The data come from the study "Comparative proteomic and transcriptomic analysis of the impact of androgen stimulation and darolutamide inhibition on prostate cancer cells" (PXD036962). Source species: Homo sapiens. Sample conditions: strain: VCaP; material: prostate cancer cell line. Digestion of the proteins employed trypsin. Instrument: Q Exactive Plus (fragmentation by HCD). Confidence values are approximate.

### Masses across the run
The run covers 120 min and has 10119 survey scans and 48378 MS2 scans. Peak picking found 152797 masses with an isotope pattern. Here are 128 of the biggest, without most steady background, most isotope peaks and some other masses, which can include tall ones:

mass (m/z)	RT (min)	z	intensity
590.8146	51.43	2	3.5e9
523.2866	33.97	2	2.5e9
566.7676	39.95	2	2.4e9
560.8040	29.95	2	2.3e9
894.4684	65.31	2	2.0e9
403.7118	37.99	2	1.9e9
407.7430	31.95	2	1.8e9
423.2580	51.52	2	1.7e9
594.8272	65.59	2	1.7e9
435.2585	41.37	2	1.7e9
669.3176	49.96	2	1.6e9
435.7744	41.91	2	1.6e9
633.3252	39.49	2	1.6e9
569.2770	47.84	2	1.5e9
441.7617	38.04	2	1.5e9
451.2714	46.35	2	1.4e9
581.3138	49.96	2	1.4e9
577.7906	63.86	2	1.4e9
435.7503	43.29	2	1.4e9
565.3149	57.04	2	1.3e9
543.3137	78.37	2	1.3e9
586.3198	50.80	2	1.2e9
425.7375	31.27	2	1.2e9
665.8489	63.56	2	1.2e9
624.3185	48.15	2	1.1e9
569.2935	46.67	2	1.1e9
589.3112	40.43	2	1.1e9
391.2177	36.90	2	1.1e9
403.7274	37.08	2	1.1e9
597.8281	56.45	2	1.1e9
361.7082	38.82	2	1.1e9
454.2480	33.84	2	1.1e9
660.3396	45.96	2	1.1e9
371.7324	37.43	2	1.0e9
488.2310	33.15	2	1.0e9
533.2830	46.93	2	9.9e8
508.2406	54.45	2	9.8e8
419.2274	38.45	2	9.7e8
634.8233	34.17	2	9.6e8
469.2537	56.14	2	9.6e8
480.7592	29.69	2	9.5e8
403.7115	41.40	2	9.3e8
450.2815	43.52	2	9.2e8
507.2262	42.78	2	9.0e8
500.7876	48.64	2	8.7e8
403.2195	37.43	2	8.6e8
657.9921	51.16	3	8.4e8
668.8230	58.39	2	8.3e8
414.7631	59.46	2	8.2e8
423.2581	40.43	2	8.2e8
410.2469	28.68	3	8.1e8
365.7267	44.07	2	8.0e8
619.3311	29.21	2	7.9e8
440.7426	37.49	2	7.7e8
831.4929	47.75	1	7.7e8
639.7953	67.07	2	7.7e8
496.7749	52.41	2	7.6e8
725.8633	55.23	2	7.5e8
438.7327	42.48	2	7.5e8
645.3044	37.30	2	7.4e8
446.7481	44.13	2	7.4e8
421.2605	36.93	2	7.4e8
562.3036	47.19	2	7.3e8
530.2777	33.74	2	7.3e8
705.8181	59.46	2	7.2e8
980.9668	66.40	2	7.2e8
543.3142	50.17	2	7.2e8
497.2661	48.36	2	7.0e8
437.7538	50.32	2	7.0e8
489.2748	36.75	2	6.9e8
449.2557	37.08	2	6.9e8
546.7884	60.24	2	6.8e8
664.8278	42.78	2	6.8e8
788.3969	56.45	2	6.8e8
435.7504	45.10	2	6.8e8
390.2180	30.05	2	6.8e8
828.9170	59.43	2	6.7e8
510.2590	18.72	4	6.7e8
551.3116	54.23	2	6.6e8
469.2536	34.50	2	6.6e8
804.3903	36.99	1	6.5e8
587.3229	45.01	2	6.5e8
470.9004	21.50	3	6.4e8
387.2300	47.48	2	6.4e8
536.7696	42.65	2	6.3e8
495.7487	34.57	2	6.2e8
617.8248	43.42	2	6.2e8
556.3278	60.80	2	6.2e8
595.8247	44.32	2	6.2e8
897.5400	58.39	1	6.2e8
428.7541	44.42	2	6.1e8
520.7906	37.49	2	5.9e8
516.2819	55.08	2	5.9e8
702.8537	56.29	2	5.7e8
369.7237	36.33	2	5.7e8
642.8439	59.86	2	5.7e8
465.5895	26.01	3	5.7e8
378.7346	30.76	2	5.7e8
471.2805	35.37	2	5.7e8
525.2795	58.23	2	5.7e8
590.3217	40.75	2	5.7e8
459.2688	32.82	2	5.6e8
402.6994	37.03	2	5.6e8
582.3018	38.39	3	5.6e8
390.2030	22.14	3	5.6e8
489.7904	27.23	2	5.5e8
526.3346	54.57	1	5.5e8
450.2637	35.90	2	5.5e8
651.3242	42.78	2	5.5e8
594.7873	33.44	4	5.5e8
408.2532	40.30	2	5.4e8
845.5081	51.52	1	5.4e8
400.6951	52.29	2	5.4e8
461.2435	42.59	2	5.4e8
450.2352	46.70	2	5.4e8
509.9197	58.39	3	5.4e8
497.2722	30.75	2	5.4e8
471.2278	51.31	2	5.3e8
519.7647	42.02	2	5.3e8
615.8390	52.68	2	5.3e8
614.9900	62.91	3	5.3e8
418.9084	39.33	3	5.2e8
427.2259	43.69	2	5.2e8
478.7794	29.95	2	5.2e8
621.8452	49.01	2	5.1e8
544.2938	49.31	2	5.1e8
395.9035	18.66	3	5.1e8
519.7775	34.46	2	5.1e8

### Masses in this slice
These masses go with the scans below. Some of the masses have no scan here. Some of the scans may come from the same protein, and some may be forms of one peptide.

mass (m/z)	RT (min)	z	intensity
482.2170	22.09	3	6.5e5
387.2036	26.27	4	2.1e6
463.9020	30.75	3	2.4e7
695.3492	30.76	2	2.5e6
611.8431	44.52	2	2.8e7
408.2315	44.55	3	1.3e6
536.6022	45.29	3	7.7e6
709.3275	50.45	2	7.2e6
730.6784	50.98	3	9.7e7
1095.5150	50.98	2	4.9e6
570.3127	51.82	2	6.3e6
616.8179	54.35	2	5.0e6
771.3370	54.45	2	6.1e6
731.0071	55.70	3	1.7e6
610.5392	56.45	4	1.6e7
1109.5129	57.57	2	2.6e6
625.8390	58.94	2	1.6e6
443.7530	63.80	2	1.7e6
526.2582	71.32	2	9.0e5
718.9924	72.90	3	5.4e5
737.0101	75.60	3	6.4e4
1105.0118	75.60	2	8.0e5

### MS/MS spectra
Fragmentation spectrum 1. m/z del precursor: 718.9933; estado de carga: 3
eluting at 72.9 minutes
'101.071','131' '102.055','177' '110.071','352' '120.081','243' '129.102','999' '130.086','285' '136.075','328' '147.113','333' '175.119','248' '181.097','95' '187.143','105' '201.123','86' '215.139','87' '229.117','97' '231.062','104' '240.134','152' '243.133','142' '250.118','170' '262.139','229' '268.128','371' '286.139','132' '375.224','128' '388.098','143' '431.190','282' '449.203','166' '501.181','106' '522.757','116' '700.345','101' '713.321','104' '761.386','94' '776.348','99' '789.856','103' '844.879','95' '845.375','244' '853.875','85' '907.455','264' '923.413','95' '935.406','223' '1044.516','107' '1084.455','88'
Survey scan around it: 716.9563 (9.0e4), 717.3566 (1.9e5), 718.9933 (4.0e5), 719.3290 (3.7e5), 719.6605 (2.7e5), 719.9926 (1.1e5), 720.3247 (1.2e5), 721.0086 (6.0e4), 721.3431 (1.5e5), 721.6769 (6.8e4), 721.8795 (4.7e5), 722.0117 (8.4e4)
Assigned peaks: 147.113 is y1 | 262.139 is y2 | 375.224 is y3 | 907.455 is y7 | 1044.516 is y8 | 522.757 is y8++ | 789.856 is y12++ | 853.875 is y13++ | 935.406 is y14++ | 286.139 is b2 | 449.203 is b3 | 129.102 is y1-H2O | 130.086 is y1-NH3 | 844.879 is y13-H2O++ | 845.375 is y13-NH3++ | 268.128 is b2-H2O | 431.190 is b3-H2O | 713.321 is prec-NH3+++ | 201.123 is int(LD-CO) | 215.139 is int(EL-CO) | 229.117 is int(LD) | 243.133 is int(EL) | 101.071 is immonium Q | 102.055 is immonium E | 110.071 is immonium H | 120.081 is immonium F | 136.075 is immonium Y
Call: (+27.99)-EKYQEEFEHFQQELDK
How sure: fairly confident
Other contenders: none
From: Protein ERGIC-53 (LMAN1, P49257)

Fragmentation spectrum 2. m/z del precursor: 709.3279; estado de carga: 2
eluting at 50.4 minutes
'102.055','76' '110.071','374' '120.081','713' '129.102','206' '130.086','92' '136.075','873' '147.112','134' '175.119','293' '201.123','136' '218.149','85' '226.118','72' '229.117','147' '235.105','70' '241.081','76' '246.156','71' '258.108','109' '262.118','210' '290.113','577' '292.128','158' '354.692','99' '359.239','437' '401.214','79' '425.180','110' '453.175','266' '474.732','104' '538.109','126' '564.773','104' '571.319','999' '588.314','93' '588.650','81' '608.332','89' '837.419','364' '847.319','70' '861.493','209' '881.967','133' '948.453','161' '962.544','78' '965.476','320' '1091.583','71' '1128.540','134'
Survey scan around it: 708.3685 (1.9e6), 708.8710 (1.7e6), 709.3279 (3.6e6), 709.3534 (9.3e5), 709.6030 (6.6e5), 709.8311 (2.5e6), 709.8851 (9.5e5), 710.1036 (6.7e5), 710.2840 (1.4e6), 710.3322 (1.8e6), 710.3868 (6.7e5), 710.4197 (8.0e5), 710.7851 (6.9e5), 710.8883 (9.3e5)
Assigned peaks: 175.119 is y1 | 246.156 is y2 | 359.239 is y3 | 571.319 is y5 | 354.692 is y6++ | 837.419 is y7 | 965.476 is y8 | 1128.540 is y9 | 564.773 is y9++ | 290.113 is b2 | 453.175 is b3 | 948.453 is y8-NH3 | 474.732 is y8-NH3++ | 262.118 is a2 | 425.180 is a3 | 201.123 is int(DL-CO) | 229.117 is int(DL) | 258.108 is int(QE) | 292.128 is int(YQ) | 102.055 is immonium E | 110.071 is immonium H | 120.081 is immonium F | 136.075 is immonium Y
Call: (+27.99)-NFYQEHPDLAR
How sure: fairly confident
Other contenders: none
From: Probable ATP-dependent RNA helicase DDX5 (DDX5, P17844)

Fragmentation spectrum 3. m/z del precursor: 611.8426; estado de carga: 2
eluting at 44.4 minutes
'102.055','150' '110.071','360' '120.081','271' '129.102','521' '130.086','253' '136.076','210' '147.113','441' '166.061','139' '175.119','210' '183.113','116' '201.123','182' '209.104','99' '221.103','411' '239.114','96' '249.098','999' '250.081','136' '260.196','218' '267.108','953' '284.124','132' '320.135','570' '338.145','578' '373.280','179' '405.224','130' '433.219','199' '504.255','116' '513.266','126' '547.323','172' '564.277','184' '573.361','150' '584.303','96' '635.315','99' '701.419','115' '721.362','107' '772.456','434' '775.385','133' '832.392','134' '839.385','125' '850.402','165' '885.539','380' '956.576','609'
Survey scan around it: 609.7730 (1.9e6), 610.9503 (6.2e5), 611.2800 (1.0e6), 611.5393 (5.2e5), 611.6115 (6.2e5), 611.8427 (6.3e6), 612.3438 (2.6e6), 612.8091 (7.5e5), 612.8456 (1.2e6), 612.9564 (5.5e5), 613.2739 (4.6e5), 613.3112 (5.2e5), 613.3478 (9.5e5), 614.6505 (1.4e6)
Assigned peaks: 147.113 is y1 | 260.196 is y2 | 373.280 is y3 | 573.361 is y5 | 701.419 is y6 | 772.456 is y7 | 885.539 is y8 | 956.576 is y9 | 547.323 is y10++ | 267.108 is b2 | 338.145 is b3 | 721.362 is b7 | 850.402 is b8 | 129.102 is y1-H2O | 130.086 is y1-NH3 | 249.098 is b2-H2O | 320.135 is b3-H2O | 433.219 is b4-H2O | 504.255 is b5-H2O | 832.392 is b8-H2O | 102.055 is a1 | 239.114 is a2 | 209.104 is int(HA) | 110.071 is immonium H
Call: EHALAQAELLK
How sure: confident
Other contenders: none
From: Secretory carrier-associated membrane protein 1 (SCAMP1, O15126)

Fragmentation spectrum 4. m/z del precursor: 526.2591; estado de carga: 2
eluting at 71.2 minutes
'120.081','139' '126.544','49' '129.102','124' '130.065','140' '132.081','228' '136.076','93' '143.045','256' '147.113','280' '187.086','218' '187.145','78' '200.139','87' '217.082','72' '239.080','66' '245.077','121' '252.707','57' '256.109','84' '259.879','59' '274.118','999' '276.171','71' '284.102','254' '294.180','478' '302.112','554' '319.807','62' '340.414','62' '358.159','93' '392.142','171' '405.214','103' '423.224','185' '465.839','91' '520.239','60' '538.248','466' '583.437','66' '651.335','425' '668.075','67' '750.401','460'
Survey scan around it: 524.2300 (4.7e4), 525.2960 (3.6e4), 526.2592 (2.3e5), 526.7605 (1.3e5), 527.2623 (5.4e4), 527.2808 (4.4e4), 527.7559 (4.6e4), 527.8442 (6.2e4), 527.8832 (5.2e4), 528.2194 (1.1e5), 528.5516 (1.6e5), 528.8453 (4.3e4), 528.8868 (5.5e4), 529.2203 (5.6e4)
Assigned peaks: 147.113 is y1 | 294.180 is y2 | 423.224 is y3 | 538.248 is y4 | 651.335 is y5 | 750.401 is y6 | 302.112 is b2 | 129.102 is y1-H2O | 276.171 is y2-H2O | 405.214 is y3-H2O | 520.239 is y4-H2O | 284.102 is b2-H2O | 274.118 is a2 | 217.082 is int(N(+0.98)E-CO) | 245.077 is int(N(+0.98)E) | 358.159 is int(LN(+0.98)E) | 392.142 is int(N(+0.98)EF) | 120.081 is immonium F
Call: DWVLN(+0.98)EFK
How sure: confident
Other contenders: none
From: Probable ATP-dependent RNA helicase DDX5 (DDX5, P17844)

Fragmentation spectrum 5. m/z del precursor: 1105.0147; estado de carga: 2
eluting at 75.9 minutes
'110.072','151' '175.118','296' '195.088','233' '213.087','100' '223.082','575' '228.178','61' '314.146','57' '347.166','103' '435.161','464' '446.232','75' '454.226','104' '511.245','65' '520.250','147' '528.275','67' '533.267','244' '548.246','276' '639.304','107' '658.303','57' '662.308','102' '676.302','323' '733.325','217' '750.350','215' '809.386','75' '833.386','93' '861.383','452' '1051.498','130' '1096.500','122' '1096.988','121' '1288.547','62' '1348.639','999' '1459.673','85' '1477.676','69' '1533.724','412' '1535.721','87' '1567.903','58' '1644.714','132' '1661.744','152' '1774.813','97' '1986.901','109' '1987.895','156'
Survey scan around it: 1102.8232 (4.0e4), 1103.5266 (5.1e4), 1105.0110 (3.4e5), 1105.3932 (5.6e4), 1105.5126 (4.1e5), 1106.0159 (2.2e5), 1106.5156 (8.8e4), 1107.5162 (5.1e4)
Assigned peaks: 175.118 is y1 | 347.166 is y3 | 446.232 is y4 | 533.267 is y5 | 662.308 is y6 | 809.386 is y7 | 1051.498 is y9 | 1348.639 is y12 | 1533.724 is y14 | 223.082 is b2 | 435.161 is b4 | 548.246 is b5 | 676.302 is b6 | 733.325 is b7 | 861.383 is b8 | 1459.673 is y13-NH3 | 658.303 is b6-H2O | 195.088 is a2 | 520.250 is a5 | 833.386 is a8 | 1096.500 is prec-NH3++ | 213.087 is int(PD) | 314.146 is int(QGQ) | 454.226 is int(PDLQ) | 639.304 is int(PDLQGQ) | 110.072 is immonium H
Call: (+27.99)-GHPDLQGQPAEEIFESVGDR
How sure: fairly confident
Other contenders: none
From: Protein ERGIC-53 (LMAN1, P49257)

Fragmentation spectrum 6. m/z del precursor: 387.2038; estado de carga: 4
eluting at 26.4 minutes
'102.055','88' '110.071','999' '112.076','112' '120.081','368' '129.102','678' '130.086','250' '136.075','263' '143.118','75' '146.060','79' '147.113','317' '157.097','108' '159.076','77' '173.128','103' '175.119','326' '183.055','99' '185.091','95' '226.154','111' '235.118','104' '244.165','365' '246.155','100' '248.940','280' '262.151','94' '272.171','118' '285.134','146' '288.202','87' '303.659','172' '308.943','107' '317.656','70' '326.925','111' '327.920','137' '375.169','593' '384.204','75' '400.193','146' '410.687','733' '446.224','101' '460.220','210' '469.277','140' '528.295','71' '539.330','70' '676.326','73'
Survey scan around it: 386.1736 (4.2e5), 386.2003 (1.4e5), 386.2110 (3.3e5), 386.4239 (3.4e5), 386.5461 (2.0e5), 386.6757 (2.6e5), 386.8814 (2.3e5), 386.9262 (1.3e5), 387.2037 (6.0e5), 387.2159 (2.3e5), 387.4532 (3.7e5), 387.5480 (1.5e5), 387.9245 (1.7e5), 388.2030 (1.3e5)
Assigned peaks: 147.113 is y1 | 244.165 is y2 | 528.295 is y4 | 400.193 is b3 | 317.656 is b5++ | 375.169 is b6++ | 410.687 is b7++ | 460.220 is b8++ | 129.102 is y1-H2O | 130.086 is y1-NH3 | 226.154 is y2-H2O | 235.118 is int(PH) | 285.134 is int(FH) | 384.204 is int(VFH) | 102.055 is immonium E | 110.071 is immonium H | 120.081 is immonium F
Call: RENPHDAVVFHPK
How sure: confident
Other contenders: none
From: Porphobilinogen deaminase (HMBS, P08397)

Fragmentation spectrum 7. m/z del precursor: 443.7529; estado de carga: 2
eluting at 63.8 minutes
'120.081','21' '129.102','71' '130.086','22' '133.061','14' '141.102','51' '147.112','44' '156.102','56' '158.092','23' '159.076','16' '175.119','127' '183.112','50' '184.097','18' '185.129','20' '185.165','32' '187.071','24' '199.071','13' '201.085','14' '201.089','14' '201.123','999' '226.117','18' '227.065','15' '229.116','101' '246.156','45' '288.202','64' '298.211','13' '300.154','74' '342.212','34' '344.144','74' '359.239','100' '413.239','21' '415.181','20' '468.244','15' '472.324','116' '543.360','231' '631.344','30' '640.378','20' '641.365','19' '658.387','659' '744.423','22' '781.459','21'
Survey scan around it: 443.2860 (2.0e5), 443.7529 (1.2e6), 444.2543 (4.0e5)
Assigned peaks: 175.119 is y1 | 246.156 is y2 | 359.239 is y3 | 472.324 is y4 | 543.360 is y5 | 658.387 is y6 | 229.116 is b2 | 344.144 is b3 | 415.181 is b4 | 158.092 is y1-NH3 | 342.212 is y3-NH3 | 640.378 is y6-H2O | 641.365 is y6-NH3 | 201.123 is a2 | 159.076 is int(DA-CO) | 185.129 is int(AL) | 187.071 is int(DA) | 298.211 is int(ALL) | 300.154 is int(IDA) | 413.239 is int(IDAL)
Call: DIDALLAR
How sure: confident
Other contenders: none
From: Guanine nucleotide-binding protein subunit alpha-12 (GNA12, Q03113)

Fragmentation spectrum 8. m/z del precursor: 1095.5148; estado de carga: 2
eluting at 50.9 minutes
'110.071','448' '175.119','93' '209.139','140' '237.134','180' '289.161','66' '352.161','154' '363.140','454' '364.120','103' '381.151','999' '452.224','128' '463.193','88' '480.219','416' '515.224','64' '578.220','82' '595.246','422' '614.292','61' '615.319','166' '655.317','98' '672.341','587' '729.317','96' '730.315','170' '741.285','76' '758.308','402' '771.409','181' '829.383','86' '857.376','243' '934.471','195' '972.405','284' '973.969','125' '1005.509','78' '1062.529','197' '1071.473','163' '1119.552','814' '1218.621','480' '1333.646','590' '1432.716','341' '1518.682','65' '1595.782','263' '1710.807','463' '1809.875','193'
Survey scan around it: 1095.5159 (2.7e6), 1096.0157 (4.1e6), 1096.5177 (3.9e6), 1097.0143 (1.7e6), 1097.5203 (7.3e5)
Assigned peaks: 175.119 is y1 | 289.161 is y2 | 615.319 is y5 | 672.341 is y6 | 771.409 is y7 | 934.471 is y8 | 1005.509 is y9 | 1062.529 is y10 | 1119.552 is y11 | 1218.621 is y12 | 1333.646 is y13 | 1432.716 is y14 | 1595.782 is y15 | 1710.807 is y16 | 1809.875 is y17 | 973.969 is y18++ | 381.151 is b3 | 480.219 is b4 | 595.246 is b5 | 758.308 is b6 | 857.376 is b7 | 972.405 is b8 | 1071.473 is b9 | 1518.682 is b14 | 655.317 is y6-NH3 | 363.140 is b3-H2O | 364.120 is b3-NH3 | 463.193 is b4-NH3 | 578.220 is b5-NH3 | 741.285 is b6-NH3 | 452.224 is a4 | 730.315 is a6 | 829.383 is a7 | 209.139 is int(HV-CO) | 237.134 is int(HV) | 352.161 is int(HVD) | 515.224 is int(HVDY) | 110.071 is immonium H
Call: NEHVDYVDVGGAYVGPTQNR
How sure: confident
Other contenders: none
From: Amine oxidase [flavin-containing] A (MAOA, P21397)

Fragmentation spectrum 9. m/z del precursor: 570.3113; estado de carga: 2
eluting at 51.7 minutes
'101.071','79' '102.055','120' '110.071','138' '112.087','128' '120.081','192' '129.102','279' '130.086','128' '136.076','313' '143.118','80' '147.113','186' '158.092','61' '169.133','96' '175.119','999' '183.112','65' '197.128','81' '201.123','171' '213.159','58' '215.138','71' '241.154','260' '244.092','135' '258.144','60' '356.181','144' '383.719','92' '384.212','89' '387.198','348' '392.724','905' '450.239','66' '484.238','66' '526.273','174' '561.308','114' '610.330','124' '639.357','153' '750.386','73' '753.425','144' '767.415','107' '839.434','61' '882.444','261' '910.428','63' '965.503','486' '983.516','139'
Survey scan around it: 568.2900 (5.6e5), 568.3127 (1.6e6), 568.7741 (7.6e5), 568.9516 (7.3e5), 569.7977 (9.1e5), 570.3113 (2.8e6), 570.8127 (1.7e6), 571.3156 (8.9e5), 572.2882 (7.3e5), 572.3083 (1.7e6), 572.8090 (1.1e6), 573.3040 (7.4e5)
Assigned peaks: 175.119 is y1 | 387.198 is y3 | 392.724 is y6++ | 450.239 is y7++ | 241.154 is b2 | 356.181 is b3 | 484.238 is b4 | 753.425 is b6 | 965.503 is b8 | 158.092 is y1-NH3 | 526.273 is y4-NH3 | 639.357 is y5-NH3 | 767.415 is y6-NH3 | 383.719 is y6-H2O++ | 384.212 is y6-NH3++ | 882.444 is y7-NH3 | 213.159 is a2 | 561.308 is prec-H2O++ | 244.092 is int(DQ) | 101.071 is immonium Q | 112.087 is immonium R-NH3
Call: (+27.99)-IVDQIRPDR
How sure: fairly confident
Other contenders: none
From: Probable ATP-dependent RNA helicase DDX5 (DDX5, P17844) (or a close relative)

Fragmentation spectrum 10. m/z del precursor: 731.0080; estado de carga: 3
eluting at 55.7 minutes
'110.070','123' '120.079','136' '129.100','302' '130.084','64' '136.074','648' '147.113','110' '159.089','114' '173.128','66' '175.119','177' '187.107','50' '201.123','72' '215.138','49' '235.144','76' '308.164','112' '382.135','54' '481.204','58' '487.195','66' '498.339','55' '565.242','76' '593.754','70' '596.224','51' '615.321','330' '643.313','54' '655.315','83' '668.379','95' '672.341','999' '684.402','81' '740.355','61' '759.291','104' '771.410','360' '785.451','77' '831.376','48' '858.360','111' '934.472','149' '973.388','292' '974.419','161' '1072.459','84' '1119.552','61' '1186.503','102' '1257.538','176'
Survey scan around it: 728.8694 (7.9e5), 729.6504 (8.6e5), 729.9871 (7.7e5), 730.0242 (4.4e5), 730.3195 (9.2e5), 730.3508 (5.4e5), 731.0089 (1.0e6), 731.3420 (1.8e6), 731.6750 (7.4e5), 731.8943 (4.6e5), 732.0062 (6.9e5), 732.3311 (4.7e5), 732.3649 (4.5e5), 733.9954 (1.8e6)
Relative to scan 8, the neutral mass is about 0.99 Da heavier. The peaks in common include that scan's y1, y5, y6, y7, y8 and y11. Moved by the same mass: that scan's b3 to 382.135, b4 to 481.204, b5 to 596.224, b6 to 759.291, b7 to 858.360.
Assigned peaks: 175.119 is y1 | 615.321 is y5 | 308.164 is y5++ | 672.341 is y6 | 771.410 is y7 | 934.472 is y8 | 1119.552 is y11 | 382.135 is b3 | 481.204 is b4 | 596.224 is b5 | 759.291 is b6 | 858.360 is b7 | 973.388 is b8 | 487.195 is b8++ | 1072.459 is b9 | 565.242 is b10++ | 1186.503 is b11 | 593.754 is b11++ | 1257.538 is b12 | 655.315 is y6-NH3 | 110.070 is immonium H | 136.074 is immonium Y
Call: N(+0.98)EHVDYVDVGGAYVGPTQNR
How sure: confident
Other contenders: none
From: Amine oxidase [flavin-containing] A (MAOA, P21397)

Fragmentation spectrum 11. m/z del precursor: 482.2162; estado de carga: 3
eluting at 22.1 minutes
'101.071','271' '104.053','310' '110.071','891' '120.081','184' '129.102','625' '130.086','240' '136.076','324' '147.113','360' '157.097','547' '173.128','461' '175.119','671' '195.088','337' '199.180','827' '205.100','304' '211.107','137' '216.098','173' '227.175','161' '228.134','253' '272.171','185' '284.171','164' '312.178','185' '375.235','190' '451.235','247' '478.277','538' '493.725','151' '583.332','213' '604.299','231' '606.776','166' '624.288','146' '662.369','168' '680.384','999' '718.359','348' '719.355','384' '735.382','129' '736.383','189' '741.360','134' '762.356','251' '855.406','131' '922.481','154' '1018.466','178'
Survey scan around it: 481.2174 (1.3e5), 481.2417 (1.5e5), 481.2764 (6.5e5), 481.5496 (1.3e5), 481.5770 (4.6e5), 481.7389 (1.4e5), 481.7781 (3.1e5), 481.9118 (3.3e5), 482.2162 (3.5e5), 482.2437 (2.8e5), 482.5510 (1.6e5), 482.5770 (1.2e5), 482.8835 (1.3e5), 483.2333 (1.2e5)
Assigned peaks: 175.119 is y1 | 375.235 is y3 | 604.299 is y5 | 741.360 is y6 | 855.406 is y7 | 1018.466 is y8 | 606.776 is y10++ | 205.100 is a2 | 104.053 is immonium M | 110.071 is immonium H | 136.076 is immonium Y
Call: TMGHYNHNDSLR
How sure: confident
Other contenders: none
From: RNA-binding protein 48 (RBM48, Q5RL73)

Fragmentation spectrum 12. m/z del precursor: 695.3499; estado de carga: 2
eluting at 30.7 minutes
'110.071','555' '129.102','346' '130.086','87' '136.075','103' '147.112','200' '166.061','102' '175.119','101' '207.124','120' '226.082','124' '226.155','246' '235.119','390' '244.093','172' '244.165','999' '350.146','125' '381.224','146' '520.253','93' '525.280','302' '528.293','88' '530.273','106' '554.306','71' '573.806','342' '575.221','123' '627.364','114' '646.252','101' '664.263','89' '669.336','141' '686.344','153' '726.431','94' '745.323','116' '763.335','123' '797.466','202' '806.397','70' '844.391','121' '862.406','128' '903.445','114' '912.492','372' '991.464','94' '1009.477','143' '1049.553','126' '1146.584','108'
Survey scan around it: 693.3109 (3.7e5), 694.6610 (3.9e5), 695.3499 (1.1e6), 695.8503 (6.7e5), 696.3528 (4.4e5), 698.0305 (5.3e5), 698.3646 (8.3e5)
Relative to scan 6, the neutral mass is about 156.10 Da lighter. Shared peaks include that scan's y1, y2 and y4. Moved by the same mass: that scan's b3 to 244.093 (b2 here).
Assigned peaks: 147.112 is y1 | 244.165 is y2 | 381.224 is y3 | 528.293 is y4 | 627.364 is y5 | 726.431 is y6 | 797.466 is y7 | 912.492 is y8 | 1049.553 is y9 | 525.280 is y9++ | 573.806 is y10++ | 244.093 is b2 | 664.263 is b6 | 763.335 is b7 | 862.406 is b8 | 1009.477 is b9 | 129.102 is y1-H2O | 130.086 is y1-NH3 | 226.155 is y2-H2O | 226.082 is b2-H2O | 575.221 is b5-H2O | 646.252 is b6-H2O | 745.323 is b7-H2O | 844.391 is b8-H2O | 991.464 is b9-H2O | 686.344 is prec-H2O++ | 207.124 is int(PH-CO) | 235.119 is int(PH) | 350.146 is int(PHD) | 520.253 is int(PHDAV) | 110.071 is immonium H
Call: ENPHDAVVFHPK
How sure: confident
Other contenders: none
From: Porphobilinogen deaminase (HMBS, P08397)

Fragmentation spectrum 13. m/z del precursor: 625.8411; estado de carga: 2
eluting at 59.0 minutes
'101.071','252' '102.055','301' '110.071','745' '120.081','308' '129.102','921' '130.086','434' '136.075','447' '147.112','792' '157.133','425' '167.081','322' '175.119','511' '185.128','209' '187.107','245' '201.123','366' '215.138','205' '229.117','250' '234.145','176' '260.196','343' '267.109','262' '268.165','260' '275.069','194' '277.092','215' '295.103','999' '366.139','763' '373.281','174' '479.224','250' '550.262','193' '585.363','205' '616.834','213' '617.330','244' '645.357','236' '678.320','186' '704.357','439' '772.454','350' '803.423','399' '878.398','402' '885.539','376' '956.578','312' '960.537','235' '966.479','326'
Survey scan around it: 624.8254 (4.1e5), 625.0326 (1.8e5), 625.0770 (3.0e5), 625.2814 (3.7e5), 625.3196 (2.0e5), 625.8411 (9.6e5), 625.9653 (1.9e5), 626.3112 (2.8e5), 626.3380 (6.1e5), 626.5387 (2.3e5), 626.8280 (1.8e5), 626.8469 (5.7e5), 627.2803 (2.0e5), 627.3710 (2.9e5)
Compared with scan 3, this peptide measures about 28.00 Da heavier. Recurring here: scan 3's y1, y2, y3, y7, y8 and y9. Shifted by that mass: scan 3's b2 to 295.103, b3 to 366.139, b8 to 878.398.
Assigned peaks: 147.112 is y1 | 260.196 is y2 | 373.281 is y3 | 772.454 is y7 | 885.539 is y8 | 956.578 is y9 | 295.103 is b2 | 366.139 is b3 | 479.224 is b4 | 550.262 is b5 | 678.320 is b6 | 878.398 is b8 | 129.102 is y1-H2O | 130.086 is y1-NH3 | 277.092 is b2-H2O | 267.109 is a2 | 616.834 is prec-H2O++ | 617.330 is prec-NH3++ | 157.133 is int(AL-CO) | 185.128 is int(AL) | 101.071 is immonium Q | 102.055 is immonium E | 110.071 is immonium H
Call: (+27.99)-EHALAQAELLK
How sure: fairly confident
Other contenders: none
From: Secretory carrier-associated membrane protein 1 (SCAMP1, O15126)

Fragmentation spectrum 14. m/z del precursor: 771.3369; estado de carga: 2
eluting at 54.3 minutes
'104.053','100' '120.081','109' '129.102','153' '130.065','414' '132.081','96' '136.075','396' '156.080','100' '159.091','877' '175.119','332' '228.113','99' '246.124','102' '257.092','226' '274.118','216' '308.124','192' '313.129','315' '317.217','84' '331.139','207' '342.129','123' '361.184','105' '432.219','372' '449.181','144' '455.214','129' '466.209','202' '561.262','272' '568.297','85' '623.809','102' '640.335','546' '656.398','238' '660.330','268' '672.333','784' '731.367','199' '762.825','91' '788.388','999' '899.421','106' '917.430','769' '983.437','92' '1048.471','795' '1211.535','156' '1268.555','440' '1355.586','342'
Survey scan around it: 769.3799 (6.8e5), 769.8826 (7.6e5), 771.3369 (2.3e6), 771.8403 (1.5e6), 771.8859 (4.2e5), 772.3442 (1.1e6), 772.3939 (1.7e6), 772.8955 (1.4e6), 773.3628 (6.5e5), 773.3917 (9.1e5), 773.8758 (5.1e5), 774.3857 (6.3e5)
Assigned peaks: 175.119 is y1 | 361.184 is y3 | 432.219 is y4 | 561.262 is y5 | 660.330 is y6 | 731.367 is y7 | 788.388 is y8 | 917.430 is y9 | 1048.471 is y10 | 1211.535 is y11 | 1268.555 is y12 | 1355.586 is y13 | 274.118 is b2 | 331.139 is b3 | 899.421 is y9-H2O | 313.129 is b3-H2O | 246.124 is a2 | 762.825 is prec-NH3++ | 308.124 is int(SGY) | 104.053 is immonium M | 136.075 is immonium Y | 159.091 is immonium W
Call: WSGYMEGAVEAGER
How sure: confident
Other contenders: none
From: Amine oxidase [flavin-containing] A (MAOA, P21397) (or a close relative)

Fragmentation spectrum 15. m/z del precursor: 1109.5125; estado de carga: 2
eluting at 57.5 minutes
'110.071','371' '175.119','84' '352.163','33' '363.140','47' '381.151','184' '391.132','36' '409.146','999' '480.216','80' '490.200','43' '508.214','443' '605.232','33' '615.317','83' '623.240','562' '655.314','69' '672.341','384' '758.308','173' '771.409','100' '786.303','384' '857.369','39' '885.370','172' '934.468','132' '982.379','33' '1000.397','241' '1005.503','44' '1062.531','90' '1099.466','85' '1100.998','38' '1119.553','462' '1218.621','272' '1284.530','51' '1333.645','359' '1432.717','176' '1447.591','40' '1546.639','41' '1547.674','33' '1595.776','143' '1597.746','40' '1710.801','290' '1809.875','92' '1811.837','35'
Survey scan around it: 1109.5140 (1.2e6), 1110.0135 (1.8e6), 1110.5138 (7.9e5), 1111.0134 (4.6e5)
Compared with scan 8, the neutral mass is about 28.00 Da heavier. Shared peaks include that scan's y10, y11, y12, y13, y14, y15, y16 and y17. Shifted by that mass: that scan's b3 to 409.146, b4 to 508.214, b5 to 623.240, b6 to 786.303, b7 to 885.370.
Assigned peaks: 175.119 is y1 | 615.317 is y5 | 672.341 is y6 | 771.409 is y7 | 934.468 is y8 | 1005.503 is y9 | 1062.531 is y10 | 1119.553 is y11 | 1218.621 is y12 | 1333.645 is y13 | 1432.717 is y14 | 1595.776 is y15 | 1710.801 is y16 | 1809.875 is y17 | 409.146 is b3 | 508.214 is b4 | 623.240 is b5 | 786.303 is b6 | 885.370 is b7 | 1000.397 is b8 | 1099.466 is b9 | 655.314 is y6-NH3 | 391.132 is b3-H2O | 490.200 is b4-H2O | 605.232 is b5-H2O | 982.379 is b8-H2O | 381.151 is a3 | 480.216 is a4 | 758.308 is a6 | 1100.998 is prec-NH3++ | 352.163 is int(HVD) | 110.071 is immonium H
Call: (+27.99)-NEHVDYVDVGGAYVGPTQNR
How sure: fairly confident
Other contenders: none
From: Amine oxidase [flavin-containing] A (MAOA, P21397)

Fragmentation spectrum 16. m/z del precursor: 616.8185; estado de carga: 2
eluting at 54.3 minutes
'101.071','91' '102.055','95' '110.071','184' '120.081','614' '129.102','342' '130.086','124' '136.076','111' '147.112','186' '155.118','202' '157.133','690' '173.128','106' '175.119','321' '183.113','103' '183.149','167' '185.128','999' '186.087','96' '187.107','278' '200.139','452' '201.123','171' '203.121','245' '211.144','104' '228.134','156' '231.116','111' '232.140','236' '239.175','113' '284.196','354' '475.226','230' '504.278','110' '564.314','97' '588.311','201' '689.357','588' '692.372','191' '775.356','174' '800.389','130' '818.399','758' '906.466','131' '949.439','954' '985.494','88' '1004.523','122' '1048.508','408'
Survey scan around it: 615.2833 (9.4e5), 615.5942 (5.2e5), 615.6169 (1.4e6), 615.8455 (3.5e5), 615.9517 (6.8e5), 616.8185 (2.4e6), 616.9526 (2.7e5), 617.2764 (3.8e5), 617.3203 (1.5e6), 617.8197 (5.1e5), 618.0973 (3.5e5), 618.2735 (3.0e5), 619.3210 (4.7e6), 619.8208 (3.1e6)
Assigned peaks: 175.119 is y1 | 232.140 is y2 | 475.226 is y4 | 588.311 is y5 | 689.357 is y6 | 818.399 is y7 | 949.439 is y8 | 1048.508 is y9 | 185.128 is b2 | 284.196 is b3 | 800.389 is y7-H2O | 157.133 is a2 | 200.139 is int(LN-CO) | 203.121 is int(VM-CO) | 228.134 is int(LN) | 231.116 is int(VM) | 102.055 is immonium E
Call: ALVMETLNEGR
How sure: confident
Other contenders: none
From: RUS family member 1 (RUSF1, Q96GQ5)

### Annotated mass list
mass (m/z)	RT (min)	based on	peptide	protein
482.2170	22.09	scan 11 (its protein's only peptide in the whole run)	TMGHYNHNDSLR	RBM48 (rests on one peptide)
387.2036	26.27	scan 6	RENPHDAVVFHPK	HMBS
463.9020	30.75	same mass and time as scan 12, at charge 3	ENPHDAVVFHPK	HMBS
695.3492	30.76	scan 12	ENPHDAVVFHPK	HMBS
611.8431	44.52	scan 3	EHALAQAELLK	SCAMP1
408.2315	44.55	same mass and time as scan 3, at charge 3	EHALAQAELLK	SCAMP1
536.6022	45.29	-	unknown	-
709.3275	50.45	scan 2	(+27.99)-NFYQEHPDLAR	DDX5
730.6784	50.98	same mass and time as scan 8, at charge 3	NEHVDYVDVGGAYVGPTQNR	MAOA
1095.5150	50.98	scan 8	NEHVDYVDVGGAYVGPTQNR	MAOA
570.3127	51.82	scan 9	(+27.99)-IVDQIRPDR	DDX5 (or a close relative)
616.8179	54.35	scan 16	ALVMETLNEGR	RUSF1
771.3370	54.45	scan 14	WSGYMEGAVEAGER	MAOA (or a close relative)
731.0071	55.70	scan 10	N(+0.98)EHVDYVDVGGAYVGPTQNR	MAOA
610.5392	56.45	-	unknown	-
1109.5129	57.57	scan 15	(+27.99)-NEHVDYVDVGGAYVGPTQNR	MAOA
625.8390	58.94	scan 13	(+27.99)-EHALAQAELLK	SCAMP1
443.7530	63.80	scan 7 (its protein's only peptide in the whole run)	DIDALLAR	GNA12 (rests on one peptide)
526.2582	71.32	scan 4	DWVLN(+0.98)EFK	DDX5
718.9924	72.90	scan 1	(+27.99)-EKYQEEFEHFQQELDK	LMAN1
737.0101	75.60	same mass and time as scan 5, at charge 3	(+27.99)-GHPDLQGQPAEEIFESVGDR	LMAN1
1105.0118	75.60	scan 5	(+27.99)-GHPDLQGQPAEEIFESVGDR	LMAN1

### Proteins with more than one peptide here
- Scans 1 and 5: 2 peptides of Protein ERGIC-53 (LMAN1, P49257). These scans cover residues 287-302 and 310-329 of its 510 residues.
- Scans 2, 4 and 9: 3 peptides of Probable ATP-dependent RNA helicase DDX5 (DDX5, P17844). These scans cover residues 57-67, 265-273 and 381-388 of its 614 residues. 1 of the peptides could also come from a close relative.
- Scans 6 and 12: 2 peptides of Porphobilinogen deaminase (HMBS, P08397). These scans cover residues 116-128 of its 361 residues.
- Scans 8, 10, 14 and 15: 2 peptides of Amine oxidase [flavin-containing] A (MAOA, P21397). These scans cover residues 57-76 and 441-454 of its 527 residues. 1 of the peptides could also come from a close relative.